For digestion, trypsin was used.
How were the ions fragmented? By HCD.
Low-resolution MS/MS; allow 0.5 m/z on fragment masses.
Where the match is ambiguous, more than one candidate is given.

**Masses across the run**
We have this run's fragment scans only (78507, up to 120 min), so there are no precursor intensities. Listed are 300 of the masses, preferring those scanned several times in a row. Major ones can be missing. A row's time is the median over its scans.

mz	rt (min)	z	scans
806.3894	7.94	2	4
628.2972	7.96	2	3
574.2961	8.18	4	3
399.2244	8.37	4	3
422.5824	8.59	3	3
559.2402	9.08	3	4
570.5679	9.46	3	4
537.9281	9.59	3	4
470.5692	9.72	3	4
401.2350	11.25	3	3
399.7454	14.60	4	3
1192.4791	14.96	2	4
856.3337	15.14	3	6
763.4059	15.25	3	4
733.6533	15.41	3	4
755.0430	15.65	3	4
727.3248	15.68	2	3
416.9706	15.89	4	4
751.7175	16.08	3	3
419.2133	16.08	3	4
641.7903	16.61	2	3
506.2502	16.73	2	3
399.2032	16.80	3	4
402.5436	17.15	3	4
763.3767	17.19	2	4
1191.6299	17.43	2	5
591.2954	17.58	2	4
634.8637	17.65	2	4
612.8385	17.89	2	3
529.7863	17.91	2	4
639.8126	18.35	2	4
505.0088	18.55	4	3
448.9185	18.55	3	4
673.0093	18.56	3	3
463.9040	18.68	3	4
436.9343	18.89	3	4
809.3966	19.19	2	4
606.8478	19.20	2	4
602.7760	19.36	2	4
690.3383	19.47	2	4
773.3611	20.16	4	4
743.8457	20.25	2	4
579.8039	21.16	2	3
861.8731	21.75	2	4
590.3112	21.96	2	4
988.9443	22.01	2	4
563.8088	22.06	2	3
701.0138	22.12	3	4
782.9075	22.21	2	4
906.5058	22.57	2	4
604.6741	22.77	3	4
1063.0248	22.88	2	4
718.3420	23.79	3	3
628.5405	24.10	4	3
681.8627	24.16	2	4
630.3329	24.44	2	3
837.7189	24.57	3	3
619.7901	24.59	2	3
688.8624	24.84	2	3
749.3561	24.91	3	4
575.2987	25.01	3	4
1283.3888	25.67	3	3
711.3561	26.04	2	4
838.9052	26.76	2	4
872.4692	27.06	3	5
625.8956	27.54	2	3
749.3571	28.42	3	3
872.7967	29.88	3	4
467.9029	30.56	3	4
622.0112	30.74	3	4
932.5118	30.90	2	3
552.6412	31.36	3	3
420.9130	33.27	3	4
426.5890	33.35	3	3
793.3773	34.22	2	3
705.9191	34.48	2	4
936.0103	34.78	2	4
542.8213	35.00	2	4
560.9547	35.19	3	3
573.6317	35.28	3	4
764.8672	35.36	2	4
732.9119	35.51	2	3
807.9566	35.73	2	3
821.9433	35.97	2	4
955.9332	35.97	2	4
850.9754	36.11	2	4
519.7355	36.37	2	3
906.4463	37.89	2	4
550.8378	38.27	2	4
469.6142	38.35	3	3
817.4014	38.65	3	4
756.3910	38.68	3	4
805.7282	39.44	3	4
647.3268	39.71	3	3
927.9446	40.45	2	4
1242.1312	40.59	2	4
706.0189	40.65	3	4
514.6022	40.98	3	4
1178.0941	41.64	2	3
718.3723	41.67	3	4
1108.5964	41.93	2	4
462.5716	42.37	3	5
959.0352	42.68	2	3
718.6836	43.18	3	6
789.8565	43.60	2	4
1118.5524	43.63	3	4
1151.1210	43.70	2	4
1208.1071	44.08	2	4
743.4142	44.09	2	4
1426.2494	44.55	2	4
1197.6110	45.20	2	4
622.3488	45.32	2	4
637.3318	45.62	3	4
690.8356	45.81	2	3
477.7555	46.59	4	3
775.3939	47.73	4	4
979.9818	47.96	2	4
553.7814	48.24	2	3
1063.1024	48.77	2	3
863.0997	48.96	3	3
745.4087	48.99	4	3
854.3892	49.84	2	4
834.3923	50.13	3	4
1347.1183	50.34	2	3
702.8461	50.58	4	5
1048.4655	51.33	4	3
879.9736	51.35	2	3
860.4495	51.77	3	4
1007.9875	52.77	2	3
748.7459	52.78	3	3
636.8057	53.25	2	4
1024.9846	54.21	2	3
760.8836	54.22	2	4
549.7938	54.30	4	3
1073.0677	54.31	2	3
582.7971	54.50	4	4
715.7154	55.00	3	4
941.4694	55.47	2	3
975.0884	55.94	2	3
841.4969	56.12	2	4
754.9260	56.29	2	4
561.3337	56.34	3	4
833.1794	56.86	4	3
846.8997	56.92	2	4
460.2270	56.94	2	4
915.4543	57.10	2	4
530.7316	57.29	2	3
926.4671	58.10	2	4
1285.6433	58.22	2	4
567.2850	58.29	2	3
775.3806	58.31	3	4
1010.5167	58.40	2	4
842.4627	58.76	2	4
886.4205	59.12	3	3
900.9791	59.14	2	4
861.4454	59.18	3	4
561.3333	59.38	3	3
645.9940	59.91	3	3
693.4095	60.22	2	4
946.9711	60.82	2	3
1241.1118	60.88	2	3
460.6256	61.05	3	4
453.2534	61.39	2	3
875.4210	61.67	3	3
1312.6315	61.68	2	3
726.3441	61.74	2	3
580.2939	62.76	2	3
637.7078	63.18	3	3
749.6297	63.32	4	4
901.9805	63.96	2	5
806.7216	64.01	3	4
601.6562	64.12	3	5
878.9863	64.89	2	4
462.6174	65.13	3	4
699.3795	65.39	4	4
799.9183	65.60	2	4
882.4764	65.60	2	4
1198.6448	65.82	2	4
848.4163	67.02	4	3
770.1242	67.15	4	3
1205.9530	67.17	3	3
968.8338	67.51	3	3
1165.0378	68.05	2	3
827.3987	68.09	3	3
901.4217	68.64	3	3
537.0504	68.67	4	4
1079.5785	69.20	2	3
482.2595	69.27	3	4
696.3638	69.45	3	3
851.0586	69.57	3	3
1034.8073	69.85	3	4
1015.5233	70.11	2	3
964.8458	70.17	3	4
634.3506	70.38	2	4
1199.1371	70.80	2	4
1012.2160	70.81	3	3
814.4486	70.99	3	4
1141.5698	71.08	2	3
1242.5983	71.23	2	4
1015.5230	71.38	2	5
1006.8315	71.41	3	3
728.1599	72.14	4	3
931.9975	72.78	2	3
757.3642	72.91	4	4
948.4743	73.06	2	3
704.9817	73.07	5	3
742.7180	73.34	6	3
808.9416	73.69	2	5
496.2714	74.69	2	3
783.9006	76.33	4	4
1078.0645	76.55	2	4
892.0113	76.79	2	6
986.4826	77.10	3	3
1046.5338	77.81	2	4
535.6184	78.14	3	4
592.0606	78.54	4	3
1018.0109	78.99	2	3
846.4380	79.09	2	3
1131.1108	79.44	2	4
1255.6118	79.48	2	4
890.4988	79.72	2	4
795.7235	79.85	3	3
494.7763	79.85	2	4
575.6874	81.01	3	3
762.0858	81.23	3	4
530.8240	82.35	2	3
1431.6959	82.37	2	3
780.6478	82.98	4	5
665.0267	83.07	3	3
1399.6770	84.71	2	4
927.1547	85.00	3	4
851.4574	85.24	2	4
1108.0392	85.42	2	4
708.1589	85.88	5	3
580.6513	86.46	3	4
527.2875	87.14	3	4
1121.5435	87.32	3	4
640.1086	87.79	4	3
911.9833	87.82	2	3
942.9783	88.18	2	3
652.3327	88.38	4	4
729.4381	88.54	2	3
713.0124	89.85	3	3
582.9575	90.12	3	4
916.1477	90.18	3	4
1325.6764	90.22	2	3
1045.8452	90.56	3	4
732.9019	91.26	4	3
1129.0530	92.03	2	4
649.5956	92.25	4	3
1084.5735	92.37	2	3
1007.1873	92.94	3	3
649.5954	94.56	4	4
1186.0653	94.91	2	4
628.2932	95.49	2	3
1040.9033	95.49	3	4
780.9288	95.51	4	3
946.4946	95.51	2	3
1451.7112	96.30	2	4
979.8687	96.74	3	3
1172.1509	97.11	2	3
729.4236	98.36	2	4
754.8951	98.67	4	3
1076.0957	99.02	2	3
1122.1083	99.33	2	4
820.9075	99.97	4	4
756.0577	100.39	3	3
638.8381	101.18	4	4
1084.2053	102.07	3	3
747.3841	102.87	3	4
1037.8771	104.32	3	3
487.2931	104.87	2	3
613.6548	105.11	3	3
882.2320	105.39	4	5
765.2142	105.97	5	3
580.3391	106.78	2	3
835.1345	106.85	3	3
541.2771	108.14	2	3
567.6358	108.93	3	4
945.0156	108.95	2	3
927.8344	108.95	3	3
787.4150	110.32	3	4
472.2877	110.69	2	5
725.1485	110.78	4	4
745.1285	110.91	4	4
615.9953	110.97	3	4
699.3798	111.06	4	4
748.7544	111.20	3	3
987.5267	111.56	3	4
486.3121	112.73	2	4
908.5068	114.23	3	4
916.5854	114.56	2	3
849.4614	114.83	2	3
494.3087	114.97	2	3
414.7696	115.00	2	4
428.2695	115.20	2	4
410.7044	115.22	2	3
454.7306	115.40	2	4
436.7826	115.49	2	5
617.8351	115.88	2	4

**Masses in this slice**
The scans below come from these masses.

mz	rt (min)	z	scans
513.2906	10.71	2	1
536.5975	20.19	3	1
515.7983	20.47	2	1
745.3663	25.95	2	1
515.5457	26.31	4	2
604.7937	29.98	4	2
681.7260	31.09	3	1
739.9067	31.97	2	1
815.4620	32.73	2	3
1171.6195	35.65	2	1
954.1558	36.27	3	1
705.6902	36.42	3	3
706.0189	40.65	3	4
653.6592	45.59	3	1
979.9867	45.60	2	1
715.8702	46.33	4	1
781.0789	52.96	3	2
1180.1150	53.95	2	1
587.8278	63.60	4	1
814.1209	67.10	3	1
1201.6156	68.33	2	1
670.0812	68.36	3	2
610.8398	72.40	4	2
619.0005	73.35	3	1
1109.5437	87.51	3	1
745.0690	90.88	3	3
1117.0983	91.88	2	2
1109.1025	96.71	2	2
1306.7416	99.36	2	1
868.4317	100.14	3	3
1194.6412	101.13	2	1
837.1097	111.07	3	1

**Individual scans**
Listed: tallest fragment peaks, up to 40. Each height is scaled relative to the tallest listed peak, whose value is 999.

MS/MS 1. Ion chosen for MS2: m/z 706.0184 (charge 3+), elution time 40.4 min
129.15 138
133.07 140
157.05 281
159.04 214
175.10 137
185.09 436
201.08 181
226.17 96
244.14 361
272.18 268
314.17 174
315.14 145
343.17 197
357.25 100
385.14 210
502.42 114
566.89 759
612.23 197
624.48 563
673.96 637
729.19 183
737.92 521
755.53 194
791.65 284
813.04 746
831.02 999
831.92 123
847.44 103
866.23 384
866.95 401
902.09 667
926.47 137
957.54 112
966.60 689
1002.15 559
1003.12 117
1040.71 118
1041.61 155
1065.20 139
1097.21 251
Best hit: IAEAAWQVN[+0.9840]ESTENIGARR (80%); else IAEAAWQVNESTEN[+0.9840]IGARR (10%)
Annotation (top candidate):
175.10	y1
502.42	y9(2+)
566.89	y10(2+)
624.48	y11(2+)
673.96	y12(2+)
737.92	y13(2+)
831.02	y14(2+)
866.23	y15(2+)
902.09	y16(2+)
966.60	y17(2+)
1002.15	y18(2+)
185.09	b2
314.17	b3
385.14	b4
957.54	y17-H2O(2+)
357.25	a4
157.05	a2 or y1-H2O
159.04	imm. W

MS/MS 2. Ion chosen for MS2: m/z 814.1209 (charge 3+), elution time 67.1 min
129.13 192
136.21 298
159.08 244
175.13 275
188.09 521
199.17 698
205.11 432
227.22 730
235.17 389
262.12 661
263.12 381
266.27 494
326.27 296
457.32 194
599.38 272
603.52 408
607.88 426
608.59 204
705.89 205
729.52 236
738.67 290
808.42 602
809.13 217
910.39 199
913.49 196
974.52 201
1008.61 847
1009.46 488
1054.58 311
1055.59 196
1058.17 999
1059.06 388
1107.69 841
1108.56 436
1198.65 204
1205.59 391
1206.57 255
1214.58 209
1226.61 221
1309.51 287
Best hit: RNSGLASQVISLPPFQVDLSRR (45%); else RNSGLASQVISIPPFQVDLSRR (45%)
Annotation (top candidate):
175.13	y1
266.27	y4(2+)
1214.58	y10
607.88	y10(2+)
136.21	b2(2+)
599.38	b6
913.49	b9
457.32	b9(2+)
1226.61	b12
1008.61	b10-H2O
129.13	a1
808.42	precursor-H2O(3+)
1009.46	b10-H2O 13C

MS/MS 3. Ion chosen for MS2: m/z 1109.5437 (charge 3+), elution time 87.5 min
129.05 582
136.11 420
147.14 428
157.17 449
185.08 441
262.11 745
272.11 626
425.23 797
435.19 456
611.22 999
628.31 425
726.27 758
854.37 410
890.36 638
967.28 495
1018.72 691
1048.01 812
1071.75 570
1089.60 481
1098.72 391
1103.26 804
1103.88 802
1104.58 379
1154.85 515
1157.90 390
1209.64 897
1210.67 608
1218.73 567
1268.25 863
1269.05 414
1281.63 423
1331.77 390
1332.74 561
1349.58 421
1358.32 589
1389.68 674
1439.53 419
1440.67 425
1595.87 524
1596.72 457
Best hit: LASYLDKVQALEEANNDLENKIQDWYDK selected as M+1 (70%); else LASYLDKVQALEEANN[+0.9840]DLENKIQDWYDK (5%); else LASYLDKVQALEEAN[+0.9840]NDLENKIQDWYDK (5%)
Annotation (top candidate):
147.14	y1
262.11	y2
425.23	y3
611.22	y4
726.27	y5
854.37	y6
967.28	y7
1209.64	y9
1154.85	y19(2+)
1218.73	y20(2+)
1268.25	y21(2+)
1389.68	y23(2+)
1048.01	y26(3+)
1071.75	y27(3+)
185.08	b2
272.11	b3
435.19	b4
890.36	b8
1089.60	b10
1331.77	b12
1358.32	b24(2+)
129.05	y1-H2O
157.17	a2
1103.26	precursor-H2O(3+)
136.11	imm. Y
1210.67	y9 13C

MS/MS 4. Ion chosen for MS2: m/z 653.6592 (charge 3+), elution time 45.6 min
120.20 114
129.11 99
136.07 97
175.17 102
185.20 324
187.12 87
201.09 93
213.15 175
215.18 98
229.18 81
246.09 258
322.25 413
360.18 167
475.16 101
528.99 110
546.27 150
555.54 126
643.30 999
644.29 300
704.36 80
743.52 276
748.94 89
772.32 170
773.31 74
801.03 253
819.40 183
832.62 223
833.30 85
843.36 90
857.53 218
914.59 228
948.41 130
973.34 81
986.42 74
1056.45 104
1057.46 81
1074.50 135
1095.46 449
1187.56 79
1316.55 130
Best hit: MNIDTREITLEPADNAR (99%)
Annotation:
175.17	y1
360.18	y3
475.16	y4
546.27	y5
643.30	y6
322.25	y6(2+)
772.32	y7
986.42	y9
743.52	y13(2+)
801.03	y14(2+)
914.59	y16(2+)
973.34	b8
1074.50	b9
1187.56	b10
1316.55	b11
843.36	b7-NH3
1056.45	b9-H2O
246.09	y2 or b2
857.53	y15(2+) or b15(2+)
644.29	y6 13C
773.31	y7 13C
1057.46	b9-H2O 13C

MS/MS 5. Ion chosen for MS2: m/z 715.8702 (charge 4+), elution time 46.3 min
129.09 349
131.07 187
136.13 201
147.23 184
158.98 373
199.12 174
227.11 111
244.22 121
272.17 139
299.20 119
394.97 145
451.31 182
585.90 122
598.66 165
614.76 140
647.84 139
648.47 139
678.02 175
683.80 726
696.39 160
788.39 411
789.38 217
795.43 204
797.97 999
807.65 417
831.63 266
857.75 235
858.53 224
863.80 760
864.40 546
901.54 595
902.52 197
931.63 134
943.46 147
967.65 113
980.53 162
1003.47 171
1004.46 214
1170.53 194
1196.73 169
Best hit: SALPTPHEIRN[+0.9840]HLDDYVIGQEQAKK (35%)
Annotation:
147.23	y1
788.39	y7
394.97	y7(2+)
901.54	y8
451.31	y8(2+)
797.97	y20(3+)
831.63	y21(3+)
863.80	y22(3+)
158.98	b2
272.17	b3
678.02	b12(2+)
980.53	b17(2+)
129.09	y1-H2O
131.07	a2
244.22	a3
136.13	imm. Y
789.38	y7 13C
902.52	y8 13C

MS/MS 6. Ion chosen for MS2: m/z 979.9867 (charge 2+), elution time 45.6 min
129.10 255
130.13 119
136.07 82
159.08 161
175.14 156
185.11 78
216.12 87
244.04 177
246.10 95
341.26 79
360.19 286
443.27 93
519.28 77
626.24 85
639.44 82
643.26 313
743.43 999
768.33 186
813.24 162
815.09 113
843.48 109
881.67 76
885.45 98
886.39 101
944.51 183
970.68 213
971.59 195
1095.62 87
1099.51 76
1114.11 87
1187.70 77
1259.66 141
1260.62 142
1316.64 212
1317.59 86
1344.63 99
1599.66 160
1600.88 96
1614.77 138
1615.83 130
Same neutral mass as scan 4, at another charge and at about the same time. The peaks in common include scan 4's b10, b11, y1, y3, y6 and y13(2+).
Best hit: MNIDTREITLEPADNAR (99%)
Annotation:
175.14	y1
360.19	y3
643.26	y6
885.45	y8
443.27	y8(2+)
1099.51	y10
743.43	y13(2+)
1187.70	b10
1316.64	b11
1599.66	b14
626.24	y6-NH3
341.26	b3-H2O
843.48	b7-NH3
246.10	b2 or y2
1317.59	b11 13C

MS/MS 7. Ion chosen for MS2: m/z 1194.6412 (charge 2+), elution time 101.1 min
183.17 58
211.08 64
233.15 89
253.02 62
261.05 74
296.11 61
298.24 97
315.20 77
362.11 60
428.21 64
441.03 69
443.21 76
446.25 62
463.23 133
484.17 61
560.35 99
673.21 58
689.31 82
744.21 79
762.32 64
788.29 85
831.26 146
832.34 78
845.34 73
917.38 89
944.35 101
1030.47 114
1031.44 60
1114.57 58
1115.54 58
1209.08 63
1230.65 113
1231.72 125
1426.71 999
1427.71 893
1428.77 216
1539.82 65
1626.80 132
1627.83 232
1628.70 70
Best hit: IFTEDGVSIPVTVIEVEANRVT (99%)
Annotation:
560.35	y5
689.31	y6
788.29	y7
917.38	y8
1030.47	y9
1230.65	y11
1426.71	y13
1539.82	y14
1626.80	y15
261.05	b2
362.11	b3
762.32	b7
744.21	b7-H2O
831.26	b8-H2O
944.35	b9-H2O
233.15	a2
463.23	a4
1427.71	y13 13C

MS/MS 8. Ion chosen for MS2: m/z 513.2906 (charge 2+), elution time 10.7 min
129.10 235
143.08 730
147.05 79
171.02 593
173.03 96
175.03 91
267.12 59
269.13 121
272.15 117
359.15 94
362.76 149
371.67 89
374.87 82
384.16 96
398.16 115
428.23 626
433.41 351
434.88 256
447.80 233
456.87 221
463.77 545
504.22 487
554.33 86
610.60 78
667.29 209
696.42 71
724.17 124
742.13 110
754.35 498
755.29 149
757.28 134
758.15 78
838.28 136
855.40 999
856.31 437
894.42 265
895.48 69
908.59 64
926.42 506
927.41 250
Best hit: VATSLREHI (99%)
Annotation:
269.13	y2
398.16	y3
554.33	y4
667.29	y5
754.35	y6
855.40	y7
428.23	y7(2+)
926.42	y8
463.77	y8(2+)
171.02	b2
272.15	b3
359.15	b4
757.28	b7
894.42	b8
447.80	b8(2+)
908.59	y8-H2O
143.08	a2
504.22	precursor-H2O(2+)
755.29	y6 13C
758.15	b7 13C
856.31	y7 13C
895.48	b8 13C
927.41	y8 13C

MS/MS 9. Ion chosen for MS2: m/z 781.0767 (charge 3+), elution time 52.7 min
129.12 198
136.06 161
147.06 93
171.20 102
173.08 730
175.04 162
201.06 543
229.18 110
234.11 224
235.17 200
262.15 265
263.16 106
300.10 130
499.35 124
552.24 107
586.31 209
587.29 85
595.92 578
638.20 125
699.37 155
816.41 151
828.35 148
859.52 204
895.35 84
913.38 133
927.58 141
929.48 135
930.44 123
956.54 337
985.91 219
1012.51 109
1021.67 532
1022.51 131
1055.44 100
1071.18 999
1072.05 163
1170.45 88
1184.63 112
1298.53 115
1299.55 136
Best hit: TVVAD[-18.0106]GVGQGYKEVQEISPNLR (85%)
Annotation:
175.04	y1
499.35	y4
586.31	y5
699.37	y6
828.35	y7
956.54	y8
1055.44	y9
1184.63	y10
859.52	y15(2+)
985.91	y18(2+)
1021.67	y19(2+)
1071.18	y20(2+)
201.06	b2
300.10	b3
173.08	a2
913.38	b18-NH3(2+) or b18-H2O(2+)
1012.51	y19-H2O(2+) or b11-NH3
136.06	imm. Y
587.29	y5 13C

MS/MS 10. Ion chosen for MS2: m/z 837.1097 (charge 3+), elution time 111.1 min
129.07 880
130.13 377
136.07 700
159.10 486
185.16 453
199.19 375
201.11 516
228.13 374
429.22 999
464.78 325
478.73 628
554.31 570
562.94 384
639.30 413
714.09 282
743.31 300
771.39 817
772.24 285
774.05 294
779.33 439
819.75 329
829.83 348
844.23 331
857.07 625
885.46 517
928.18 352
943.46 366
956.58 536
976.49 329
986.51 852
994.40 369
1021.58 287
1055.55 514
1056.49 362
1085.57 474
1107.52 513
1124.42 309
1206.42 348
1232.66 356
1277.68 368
Best hit: LTRAEYEMLVAFVTNPGEILSR (90%)
Annotation:
771.39	y7
885.46	y8
986.51	y9
1085.57	y10
1232.66	y11
994.40	b8
1107.52	b9
1277.68	b11
639.30	b11(2+)
1124.42	b20(2+)
554.31	b9(2+) or b5-NH3
136.07	imm. Y
772.24	y7 13C

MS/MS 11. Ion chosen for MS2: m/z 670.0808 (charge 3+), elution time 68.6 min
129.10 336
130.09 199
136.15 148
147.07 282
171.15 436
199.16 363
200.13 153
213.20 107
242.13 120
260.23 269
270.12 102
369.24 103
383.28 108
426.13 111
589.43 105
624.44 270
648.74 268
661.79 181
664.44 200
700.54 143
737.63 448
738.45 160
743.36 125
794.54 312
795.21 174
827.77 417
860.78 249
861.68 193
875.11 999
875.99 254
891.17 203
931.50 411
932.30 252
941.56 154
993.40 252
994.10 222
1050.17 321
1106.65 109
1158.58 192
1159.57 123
Best hit: RVVVGLLLGEVIRTNELK (90%)
Annotation:
147.07	y1
260.23	y2
1158.58	y10
827.77	y15(2+)
624.44	b6
737.63	b7
369.24	b7(2+)
426.13	b8(2+)
875.11	b16(2+)
931.50	b17(2+)
242.13	y2-H2O
743.36	y6-NH3
129.10	a1 or y1-H2O
664.44	precursor-H2O(3+)
738.45	b7 13C
1159.57	y10 13C

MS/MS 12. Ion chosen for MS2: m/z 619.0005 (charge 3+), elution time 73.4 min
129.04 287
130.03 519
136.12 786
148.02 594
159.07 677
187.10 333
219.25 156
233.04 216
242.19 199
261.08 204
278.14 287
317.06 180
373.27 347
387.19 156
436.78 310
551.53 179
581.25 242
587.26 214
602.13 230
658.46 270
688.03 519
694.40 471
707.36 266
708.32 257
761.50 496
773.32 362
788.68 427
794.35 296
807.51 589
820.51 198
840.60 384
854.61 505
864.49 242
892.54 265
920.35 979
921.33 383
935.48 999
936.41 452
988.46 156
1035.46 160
Best hit: AGIIRPVLDPARDFWE (99%)
Annotation:
148.02	y1
920.35	y7
1035.46	y8
807.51	y13(2+)
892.54	y15(2+)
129.04	b2
242.19	b3
707.36	b7
820.51	b8
935.48	b9
688.03	b13(2+)
761.50	b14(2+)
854.61	b15(2+)
130.03	y1-H2O
317.06	y2-NH3
159.07	imm. W
921.33	y7 13C
936.41	b9 13C

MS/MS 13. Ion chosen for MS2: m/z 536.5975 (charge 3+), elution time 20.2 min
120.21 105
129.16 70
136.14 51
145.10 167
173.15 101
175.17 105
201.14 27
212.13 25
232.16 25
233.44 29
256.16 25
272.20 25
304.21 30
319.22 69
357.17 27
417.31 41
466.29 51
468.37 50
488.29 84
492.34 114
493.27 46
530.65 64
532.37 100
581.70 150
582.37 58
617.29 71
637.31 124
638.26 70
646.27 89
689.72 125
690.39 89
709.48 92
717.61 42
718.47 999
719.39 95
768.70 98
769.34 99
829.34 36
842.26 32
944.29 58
Best hit: ATGSEVQRGDDGIFR (99%)
Annotation:
175.17	y1
492.34	y4
468.37	y8(2+)
532.37	y9(2+)
581.70	y10(2+)
646.27	y11(2+)
689.72	y12(2+)
718.47	y13(2+)
769.34	y14(2+)
173.15	b2
829.34	b8
717.61	b14(2+)
417.31	y3-H2O
637.31	y11-H2O(2+)
212.13	b3-H2O
145.10	a2
120.21	imm. F
493.27	y4 13C

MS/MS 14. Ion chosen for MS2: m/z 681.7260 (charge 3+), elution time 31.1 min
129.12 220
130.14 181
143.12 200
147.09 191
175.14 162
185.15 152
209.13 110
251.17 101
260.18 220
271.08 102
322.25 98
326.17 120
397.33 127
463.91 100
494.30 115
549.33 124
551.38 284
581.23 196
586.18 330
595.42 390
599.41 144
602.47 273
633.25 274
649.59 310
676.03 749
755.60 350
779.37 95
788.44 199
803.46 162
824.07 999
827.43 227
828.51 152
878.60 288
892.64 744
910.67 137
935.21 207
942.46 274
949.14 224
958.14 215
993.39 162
Best hit: MRVLVVEDNALLRHHLK (98%)
Annotation:
147.09	y1
260.18	y2
397.33	y3
803.46	y6
494.30	y8(2+)
551.38	y9(2+)
878.60	y15(2+)
586.18	y15(3+)
599.41	b5
827.43	b7
942.46	b8
755.60	b13(2+)
824.07	b14(2+)
892.64	b15(2+)
595.42	b15(3+)
949.14	b16(2+)
633.25	b16(3+)
129.12	y1-H2O
271.08	b2-NH3
581.23	b5-H2O
676.03	precursor-H2O(3+)
828.51	b7 13C

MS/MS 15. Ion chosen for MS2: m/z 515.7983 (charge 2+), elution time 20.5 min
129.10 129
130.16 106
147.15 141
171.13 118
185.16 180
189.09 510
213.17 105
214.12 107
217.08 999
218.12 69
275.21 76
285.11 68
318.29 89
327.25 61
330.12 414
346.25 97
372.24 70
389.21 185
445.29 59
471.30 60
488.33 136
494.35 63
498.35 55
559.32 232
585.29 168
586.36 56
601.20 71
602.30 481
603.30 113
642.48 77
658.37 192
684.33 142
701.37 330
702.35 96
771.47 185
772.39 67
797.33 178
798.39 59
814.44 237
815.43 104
Best hit: ESLPTLRSK (50%)
Annotation:
147.15	y1
701.37	y6
814.44	y7
217.08	b2
330.12	b3
797.33	b7
129.10	y1-H2O
372.24	y3-H2O
684.33	y6-NH3
189.09	a2
702.35	y6 13C
798.39	b7 13C
815.43	y7 13C

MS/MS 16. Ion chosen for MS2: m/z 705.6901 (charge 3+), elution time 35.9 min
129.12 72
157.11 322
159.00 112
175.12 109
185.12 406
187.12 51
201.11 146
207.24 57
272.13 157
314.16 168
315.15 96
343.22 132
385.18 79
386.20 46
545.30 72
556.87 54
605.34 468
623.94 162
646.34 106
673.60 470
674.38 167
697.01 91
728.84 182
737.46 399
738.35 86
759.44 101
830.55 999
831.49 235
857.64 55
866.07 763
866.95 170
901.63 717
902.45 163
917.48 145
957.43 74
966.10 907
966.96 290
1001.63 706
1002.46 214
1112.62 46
Best hit: IAEAAWQVNESTENIGARR (99%)
Annotation:
175.12	y1
623.94	y11(2+)
673.60	y12(2+)
737.46	y13(2+)
830.55	y14(2+)
866.07	y15(2+)
901.63	y16(2+)
966.10	y17(2+)
1001.63	y18(2+)
185.12	b2
314.16	b3
1112.62	b10
556.87	b10(2+)
157.11	a2 or y1-H2O
728.84	y13-NH3(2+) or y13-H2O(2+)
159.00	imm. W

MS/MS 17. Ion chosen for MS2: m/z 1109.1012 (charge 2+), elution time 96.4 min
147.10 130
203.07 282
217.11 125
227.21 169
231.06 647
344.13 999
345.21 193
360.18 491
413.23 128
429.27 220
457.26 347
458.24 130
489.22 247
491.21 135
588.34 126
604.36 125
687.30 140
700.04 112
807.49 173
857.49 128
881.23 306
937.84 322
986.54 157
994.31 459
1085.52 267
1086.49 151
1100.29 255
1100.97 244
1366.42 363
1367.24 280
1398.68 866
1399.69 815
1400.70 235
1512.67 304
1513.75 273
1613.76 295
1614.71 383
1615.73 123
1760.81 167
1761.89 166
Best hit: VMLLFTNPTDVERLVEGGVK (50%); else VMLLFTNPTDVERIVEGGVK (50%)
Annotation (top candidate):
147.10	y1
360.18	y4
489.22	y5
588.34	y6
857.49	y8
986.54	y9
1085.52	y10
1398.68	y13
700.04	y13(2+)
1512.67	y14
1613.76	y15
807.49	y15(2+)
1760.81	y16
881.23	y16(2+)
937.84	y17(2+)
994.31	y18(2+)
231.06	b2
344.13	b3
457.26	b4
604.36	b5
687.30	b6-H2O
203.07	a2
429.27	a4
1100.29	precursor-H2O(2+)
458.24	b4 13C
1086.49	y10 13C
1399.69	y13 13C
1513.75	y14 13C
1761.89	y16 13C

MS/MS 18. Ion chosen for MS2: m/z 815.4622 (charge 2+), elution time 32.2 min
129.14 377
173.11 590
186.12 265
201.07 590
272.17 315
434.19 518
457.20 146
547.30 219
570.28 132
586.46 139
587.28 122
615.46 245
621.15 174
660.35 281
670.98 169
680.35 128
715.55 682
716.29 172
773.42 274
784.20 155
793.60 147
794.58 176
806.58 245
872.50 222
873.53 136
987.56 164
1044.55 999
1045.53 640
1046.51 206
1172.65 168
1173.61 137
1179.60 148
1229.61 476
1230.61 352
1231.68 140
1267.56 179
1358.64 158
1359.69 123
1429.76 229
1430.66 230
Best hit: TVAEGKGN[+0.9840]VILIGTTR (95%)
Annotation:
434.19	y4
547.30	y5
660.35	y6
773.42	y7
872.50	y8
987.56	y9
1044.55	y10
1172.65	y11
1229.61	y12
615.46	y12(2+)
1358.64	y13
680.35	y13(2+)
1429.76	y14
715.55	y14(2+)
201.07	b2
272.17	b3
670.98	y13-H2O(2+)
1179.60	b12-NH3
173.11	a2
806.58	precursor-H2O(2+)
873.53	y8 13C
1045.53	y10 13C
1173.61	y11 13C
1230.61	y12 13C
1359.69	y13 13C
1430.66	y14 13C

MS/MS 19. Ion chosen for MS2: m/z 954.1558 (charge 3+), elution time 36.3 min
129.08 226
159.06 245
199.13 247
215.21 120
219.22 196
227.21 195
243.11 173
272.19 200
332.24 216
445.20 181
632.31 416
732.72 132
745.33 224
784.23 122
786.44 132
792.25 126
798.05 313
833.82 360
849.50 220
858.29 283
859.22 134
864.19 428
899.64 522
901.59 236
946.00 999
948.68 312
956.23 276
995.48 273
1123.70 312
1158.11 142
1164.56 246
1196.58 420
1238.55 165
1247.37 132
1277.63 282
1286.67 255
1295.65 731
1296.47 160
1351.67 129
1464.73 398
Best hit: SALPTPHEIRN[+0.9840]HLDDYVIGQEQAKK (70%); else SALPTPHEIR[+0.9840]NHLDDYVIGQEQAKK (10%)
Annotation (top candidate):
901.59	y8
1196.58	y20(2+)
798.05	y20(3+)
1295.65	y22(2+)
864.19	y22(3+)
1351.67	y23(2+)
159.06	b2
272.19	b3
792.25	b14(2+)
849.50	b15(2+)
129.08	y1-H2O

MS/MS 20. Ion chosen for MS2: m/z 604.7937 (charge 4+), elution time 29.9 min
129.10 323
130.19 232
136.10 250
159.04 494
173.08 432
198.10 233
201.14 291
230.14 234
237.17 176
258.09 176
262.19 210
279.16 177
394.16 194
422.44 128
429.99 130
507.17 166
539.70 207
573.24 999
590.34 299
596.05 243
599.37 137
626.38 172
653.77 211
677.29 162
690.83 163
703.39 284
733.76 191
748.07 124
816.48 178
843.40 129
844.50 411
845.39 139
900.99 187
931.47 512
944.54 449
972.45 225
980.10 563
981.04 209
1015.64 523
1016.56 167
Best hit: VTWAASLGDRSENADYQYNKK (90%)
Annotation:
843.40	y6
422.44	y6(2+)
844.50	y14(2+)
900.99	y15(2+)
944.54	y16(2+)
980.10	y17(2+)
653.77	y17(3+)
1015.64	y18(2+)
201.14	b2
573.24	b11(2+)
129.10	y1-H2O
258.09	y2-NH3
173.08	a2
136.10	imm. Y
159.04	imm. W

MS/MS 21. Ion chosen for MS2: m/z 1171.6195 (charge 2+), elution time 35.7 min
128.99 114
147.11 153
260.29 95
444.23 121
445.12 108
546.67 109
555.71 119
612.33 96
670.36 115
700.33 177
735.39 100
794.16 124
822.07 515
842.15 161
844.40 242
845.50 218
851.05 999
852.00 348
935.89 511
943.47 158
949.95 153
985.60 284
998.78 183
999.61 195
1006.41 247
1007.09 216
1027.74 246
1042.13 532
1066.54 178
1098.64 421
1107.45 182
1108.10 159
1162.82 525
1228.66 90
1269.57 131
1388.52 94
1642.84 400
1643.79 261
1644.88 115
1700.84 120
Best hit: KSDNPSITRDVSGEGVQQALLK (99%)
Annotation:
147.11	y1
260.29	y2
444.23	y4
700.33	y6
985.60	y9
1228.66	y12
1006.41	y19(2+)
1107.45	y21(2+)
999.61	b9
1642.84	b16
822.07	b16(2+)
1042.13	b20(2+)
128.99	y1-H2O
612.33	b6-NH3
949.95	b18(2+) or y18(2+)
1098.64	b21(2+) or y21-H2O(2+)
1162.82	precursor-H2O(2+)
1643.79	b16 13C

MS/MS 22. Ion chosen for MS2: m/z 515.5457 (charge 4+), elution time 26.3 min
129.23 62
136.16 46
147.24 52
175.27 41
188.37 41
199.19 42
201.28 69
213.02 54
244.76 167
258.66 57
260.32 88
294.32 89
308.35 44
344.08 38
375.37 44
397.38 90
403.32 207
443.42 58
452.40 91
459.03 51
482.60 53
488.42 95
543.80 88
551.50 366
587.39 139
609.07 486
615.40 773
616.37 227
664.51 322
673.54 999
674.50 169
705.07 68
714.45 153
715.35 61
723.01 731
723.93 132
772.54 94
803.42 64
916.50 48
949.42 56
Compared with scan 14, this peptide measures about 16.00 Da heavier. The peaks in common include that scan's y1, y2, y3, y6 and y9(2+). Shifted by that mass: scan 14's b5 to 615.40.
Best hit: M[+15.9949]RVLVVEDNALLRHHLK (99%)
Annotation:
147.24	y1
260.32	y2
397.38	y3
199.19	y3(2+)
803.42	y6
916.50	y7
459.03	y7(2+)
551.50	y9(2+)
609.07	y10(2+)
673.54	y11(2+)
723.01	y12(2+)
482.60	y12(3+)
772.54	y13(2+)
403.32	b3
615.40	b5
308.35	b5(2+)
714.45	b6
129.23	y1-H2O
664.51	y11-H2O(2+)
375.37	a3
488.42	a4
587.39	a5
616.37	b5 13C
715.35	b6 13C

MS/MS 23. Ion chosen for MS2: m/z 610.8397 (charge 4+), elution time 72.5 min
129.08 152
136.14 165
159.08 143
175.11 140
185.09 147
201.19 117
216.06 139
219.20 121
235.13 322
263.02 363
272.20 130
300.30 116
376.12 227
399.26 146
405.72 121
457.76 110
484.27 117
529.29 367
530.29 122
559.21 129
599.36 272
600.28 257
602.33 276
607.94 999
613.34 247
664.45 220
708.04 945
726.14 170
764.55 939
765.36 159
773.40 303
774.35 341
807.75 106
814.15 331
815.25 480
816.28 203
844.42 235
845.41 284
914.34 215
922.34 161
Best hit: RNSGLASQVISLPPFQVDLSRR (45%); else RNSGLASQVISIPPFQVDLSRR (45%)
Annotation (top candidate):
175.11	y1
607.94	y10(2+)
664.45	y11(2+)
708.04	y12(2+)
764.55	y13(2+)
814.15	y14(2+)
136.14	b2(2+)
599.36	b6
300.30	b6(2+)
129.08	a1

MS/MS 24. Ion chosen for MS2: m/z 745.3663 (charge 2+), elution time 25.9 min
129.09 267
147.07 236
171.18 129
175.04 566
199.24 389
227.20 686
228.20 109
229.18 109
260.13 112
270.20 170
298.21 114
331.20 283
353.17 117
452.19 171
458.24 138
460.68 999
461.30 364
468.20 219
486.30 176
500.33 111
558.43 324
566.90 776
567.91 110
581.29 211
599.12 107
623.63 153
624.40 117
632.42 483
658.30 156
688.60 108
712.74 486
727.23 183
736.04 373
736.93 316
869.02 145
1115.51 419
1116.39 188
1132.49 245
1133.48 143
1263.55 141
Best hit: LLMPDNMSQERR (99%)
Annotation:
175.04	y1
331.20	y2
460.68	y7(2+)
1132.49	y9
566.90	y9(2+)
1263.55	y10
632.42	y10(2+)
227.20	b2
1115.51	y9-NH3
199.24	a2
658.30	y5-NH3 or b11(2+)
736.04	precursor-H2O(2+)
1116.39	y9-NH3 13C
1133.48	y9 13C

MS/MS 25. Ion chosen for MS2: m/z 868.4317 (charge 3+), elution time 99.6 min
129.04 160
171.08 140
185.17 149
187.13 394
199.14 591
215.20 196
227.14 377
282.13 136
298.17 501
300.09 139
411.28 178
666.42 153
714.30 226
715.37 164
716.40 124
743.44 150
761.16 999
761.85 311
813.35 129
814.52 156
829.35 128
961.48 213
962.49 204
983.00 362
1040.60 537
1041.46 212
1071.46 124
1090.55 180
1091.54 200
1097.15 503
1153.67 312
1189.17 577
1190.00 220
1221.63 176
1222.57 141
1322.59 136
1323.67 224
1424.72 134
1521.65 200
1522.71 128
Best hit: ILALIDGMVDHASD[-18.0106]DELFASGYLR (10%); else ILALIDGMVDHASDD[-18.0106]ELFASGYLR (10%); else ILALIDGMVD[-18.0106]HASDDELFASGYLR (5%)
Annotation (top candidate):
666.42	y6
813.35	y7
983.00	y18(2+)
1040.60	y19(2+)
1097.15	y20(2+)
1153.67	y21(2+)
1189.17	y22(2+)
227.14	b2
298.17	b3
411.28	b4
199.14	a2

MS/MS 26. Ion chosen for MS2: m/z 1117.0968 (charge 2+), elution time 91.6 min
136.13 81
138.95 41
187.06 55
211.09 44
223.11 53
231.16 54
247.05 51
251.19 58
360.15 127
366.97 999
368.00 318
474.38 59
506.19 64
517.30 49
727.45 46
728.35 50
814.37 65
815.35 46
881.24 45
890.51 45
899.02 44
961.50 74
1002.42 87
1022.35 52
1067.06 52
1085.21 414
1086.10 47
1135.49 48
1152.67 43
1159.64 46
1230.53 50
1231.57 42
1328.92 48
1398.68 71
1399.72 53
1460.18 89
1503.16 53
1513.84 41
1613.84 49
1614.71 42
Best hit: VM[+15.9949]LLFTNPTDVERLVEGGVK (45%); else VM[+15.9949]LLFTNPTDVERIVEGGVK (45%)
Annotation (top candidate):
1398.68	y13
1613.84	y15
247.05	b2
1230.53	b11-NH3
360.15	b3 or y4
1231.57	b11-NH3 13C
1399.72	y13 13C
1614.71	y15 13C

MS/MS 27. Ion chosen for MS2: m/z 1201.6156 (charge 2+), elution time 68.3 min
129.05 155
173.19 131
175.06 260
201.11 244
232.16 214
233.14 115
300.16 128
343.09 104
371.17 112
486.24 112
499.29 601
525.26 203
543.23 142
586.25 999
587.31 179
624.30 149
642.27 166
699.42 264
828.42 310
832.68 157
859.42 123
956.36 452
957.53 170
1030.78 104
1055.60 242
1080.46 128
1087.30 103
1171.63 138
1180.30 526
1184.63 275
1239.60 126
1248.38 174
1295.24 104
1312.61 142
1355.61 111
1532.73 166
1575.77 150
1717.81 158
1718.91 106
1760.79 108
Relative to scan 9, the neutral mass is about 61.01 Da heavier. Recurring here: scan 9's b3, y1, y4, y5, y7, y8, y9 and y10.
Best hit: TVVADGVGQGYK[+43.0058]EVQEISPNLR (90%)
Annotation:
175.06	y1
499.29	y4
586.25	y5
828.42	y7
956.36	y8
1055.60	y9
1184.63	y10
1355.61	y11
1575.77	y13
1760.79	y15
201.11	b2
300.16	b3
371.17	b4
486.24	b5
543.23	b6
642.27	b7
525.26	b6-H2O
624.30	b7-H2O
173.19	a2
699.42	y6 or b8
587.31	y5 13C
957.53	y8 13C

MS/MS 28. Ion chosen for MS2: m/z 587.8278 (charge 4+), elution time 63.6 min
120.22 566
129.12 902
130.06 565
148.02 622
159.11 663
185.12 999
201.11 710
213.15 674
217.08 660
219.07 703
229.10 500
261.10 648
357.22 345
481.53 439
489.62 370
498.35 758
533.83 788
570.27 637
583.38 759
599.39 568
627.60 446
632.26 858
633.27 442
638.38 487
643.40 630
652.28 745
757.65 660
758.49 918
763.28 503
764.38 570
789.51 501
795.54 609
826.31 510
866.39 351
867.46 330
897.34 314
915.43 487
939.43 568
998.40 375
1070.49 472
Best hit: LAALRDEGIMLVASGNVVHNLR (90%)
Annotation:
638.38	y5
185.12	b2
826.31	b8
939.43	b9
1070.49	b10

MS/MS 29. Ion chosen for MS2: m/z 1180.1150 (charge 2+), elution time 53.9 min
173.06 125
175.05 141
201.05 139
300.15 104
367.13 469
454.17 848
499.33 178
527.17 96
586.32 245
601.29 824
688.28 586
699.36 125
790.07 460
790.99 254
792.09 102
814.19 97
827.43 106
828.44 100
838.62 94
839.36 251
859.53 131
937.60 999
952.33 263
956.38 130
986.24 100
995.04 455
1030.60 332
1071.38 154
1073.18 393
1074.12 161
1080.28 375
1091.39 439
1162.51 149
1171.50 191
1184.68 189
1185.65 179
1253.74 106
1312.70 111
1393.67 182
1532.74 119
Relative to scan 9, this peptide measures about 18.01 Da heavier. Shared peaks include scan 9's b2, b3, y1, y4, y5, y8, y10 and y15(2+). Moved by the same mass, divided by the ion's charge: scan 9's y18(2+) to 995.04, y19(2+) to 1030.60, y20(2+) to 1080.28.
Best hit: TVVADGVGQGYKEVQEISPNLR (99%)
Annotation:
175.05	y1
499.33	y4
586.32	y5
956.38	y8
1184.68	y10
1312.70	y11
1532.74	y13
859.53	y15(2+)
937.60	y17(2+)
995.04	y18(2+)
1030.60	y19(2+)
1080.28	y20(2+)
201.05	b2
300.15	b3
827.43	b9
986.24	y18-H2O(2+)
173.06	a2
699.36	b8 or y6

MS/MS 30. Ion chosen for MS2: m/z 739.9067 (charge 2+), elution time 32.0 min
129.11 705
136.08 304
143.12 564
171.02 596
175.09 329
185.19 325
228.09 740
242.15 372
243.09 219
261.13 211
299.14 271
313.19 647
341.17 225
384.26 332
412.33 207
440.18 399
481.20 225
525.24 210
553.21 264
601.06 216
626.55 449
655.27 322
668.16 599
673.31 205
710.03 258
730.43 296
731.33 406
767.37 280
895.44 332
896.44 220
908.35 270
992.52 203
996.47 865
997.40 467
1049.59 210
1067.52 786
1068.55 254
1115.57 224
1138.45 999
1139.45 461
Best hit: GIGLAATQVDIHQR (99%)
Annotation:
175.09	y1
440.18	y3
553.21	y4
668.16	y5
767.37	y6
895.44	y7
996.47	y8
1067.52	y9
1138.45	y10
626.55	y11(2+)
655.27	y12(2+)
171.02	b2
228.09	b3
341.17	b4
412.33	b5
1049.59	y9-H2O
525.24	y9-H2O(2+)
908.35	b10-H2O
143.12	a2
313.19	a4
384.26	a5
731.33	precursor-H2O(2+)
896.44	y7 13C
997.40	y8 13C
1068.55	y9 13C
1139.45	y10 13C

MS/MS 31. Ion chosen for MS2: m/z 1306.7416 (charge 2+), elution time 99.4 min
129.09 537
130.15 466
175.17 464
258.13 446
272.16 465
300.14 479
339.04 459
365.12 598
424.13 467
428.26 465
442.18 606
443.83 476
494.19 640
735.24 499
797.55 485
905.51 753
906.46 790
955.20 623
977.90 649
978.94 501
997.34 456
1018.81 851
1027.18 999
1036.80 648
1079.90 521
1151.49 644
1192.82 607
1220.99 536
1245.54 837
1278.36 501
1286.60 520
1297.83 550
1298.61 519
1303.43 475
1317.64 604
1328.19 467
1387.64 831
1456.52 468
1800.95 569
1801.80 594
Best hit: VEGGVVDLNTLKAANIIGIQIEFAK (90%)
Annotation:
365.12	y3
494.19	y4
735.24	y6
905.51	y8
1018.81	y9
1245.54	y11
1387.64	y13
1036.80	y19(2+)
1192.82	y23(2+)
442.18	b5
129.09	y1-H2O
424.13	b5-H2O
258.13	a3
1297.83	precursor-H2O(2+)

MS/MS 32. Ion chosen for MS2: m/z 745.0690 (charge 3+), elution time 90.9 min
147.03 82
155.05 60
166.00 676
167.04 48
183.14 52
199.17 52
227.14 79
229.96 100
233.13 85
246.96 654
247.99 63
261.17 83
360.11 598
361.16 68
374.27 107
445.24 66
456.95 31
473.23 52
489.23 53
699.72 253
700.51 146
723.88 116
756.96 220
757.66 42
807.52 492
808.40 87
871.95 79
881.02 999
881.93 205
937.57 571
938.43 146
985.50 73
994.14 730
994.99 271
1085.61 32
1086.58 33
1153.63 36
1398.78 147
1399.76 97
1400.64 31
Best hit: VM[+15.9949]LLFTNPTDVERLVEGGVK (50%); else VM[+15.9949]LLFTNPTDVERIVEGGVK (50%)
Annotation (top candidate):
147.03	y1
489.23	y5
1085.61	y10
1398.78	y13
699.72	y13(2+)
756.96	y14(2+)
807.52	y15(2+)
881.02	y16(2+)
994.14	y18(2+)
246.96	b2
473.23	b4
871.95	y16-H2O(2+)
445.24	a4
360.11	y4 or b3
937.57	y17(2+) or b16(2+)
1399.76	y13 13C

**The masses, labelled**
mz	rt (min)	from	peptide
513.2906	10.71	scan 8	VATSLREHI
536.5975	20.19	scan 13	ATGSEVQRGDDGIFR
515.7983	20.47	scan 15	ESLPTLRSK (only a guess)
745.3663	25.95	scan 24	LLMPDNMSQERR
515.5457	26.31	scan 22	M[+15.9949]RVLVVEDNALLRHHLK
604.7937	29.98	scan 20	VTWAASLGDRSENADYQYNKK
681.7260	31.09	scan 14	MRVLVVEDNALLRHHLK
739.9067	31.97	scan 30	GIGLAATQVDIHQR
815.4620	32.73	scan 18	TVAEGKGN[+0.9840]VILIGTTR
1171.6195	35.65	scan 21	KSDNPSITRDVSGEGVQQALLK
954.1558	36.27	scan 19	SALPTPHEIRN[+0.9840]HLDDYVIGQEQAKK (uncertain)
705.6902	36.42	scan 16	IAEAAWQVNESTENIGARR
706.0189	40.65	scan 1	IAEAAWQVN[+0.9840]ESTENIGARR (site uncertain)
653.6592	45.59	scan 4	MNIDTREITLEPADNAR
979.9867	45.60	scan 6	MNIDTREITLEPADNAR
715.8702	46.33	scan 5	SALPTPHEIRN[+0.9840]HLDDYVIGQEQAKK (only a guess)
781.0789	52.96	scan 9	TVVAD[-18.0106]GVGQGYKEVQEISPNLR
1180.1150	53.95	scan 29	TVVADGVGQGYKEVQEISPNLR
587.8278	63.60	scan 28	LAALRDEGIMLVASGNVVHNLR
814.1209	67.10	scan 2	RNSGLASQVISLPPFQVDLSRR (I or L uncertain)
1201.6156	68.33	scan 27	TVVADGVGQGYK[+43.0058]EVQEISPNLR
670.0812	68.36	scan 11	RVVVGLLLGEVIRTNELK
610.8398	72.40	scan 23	RNSGLASQVISLPPFQVDLSRR (I or L uncertain)
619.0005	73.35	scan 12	AGIIRPVLDPARDFWE
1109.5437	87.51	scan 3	LASYLDKVQALEEANNDLENKIQDWYDK selected as M+1 (modification uncertain)
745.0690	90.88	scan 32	VM[+15.9949]LLFTNPTDVERLVEGGVK (I or L uncertain)
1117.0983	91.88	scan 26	VM[+15.9949]LLFTNPTDVERLVEGGVK (I or L uncertain)
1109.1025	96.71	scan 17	VMLLFTNPTDVERLVEGGVK (I or L uncertain)
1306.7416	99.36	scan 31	VEGGVVDLNTLKAANIIGIQIEFAK
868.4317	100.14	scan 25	ILALIDGMVDHASD[-18.0106]DELFASGYLR (only a guess)
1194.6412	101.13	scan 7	IFTEDGVSIPVTVIEVEANRVT
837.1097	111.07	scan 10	LTRAEYEMLVAFVTNPGEILSR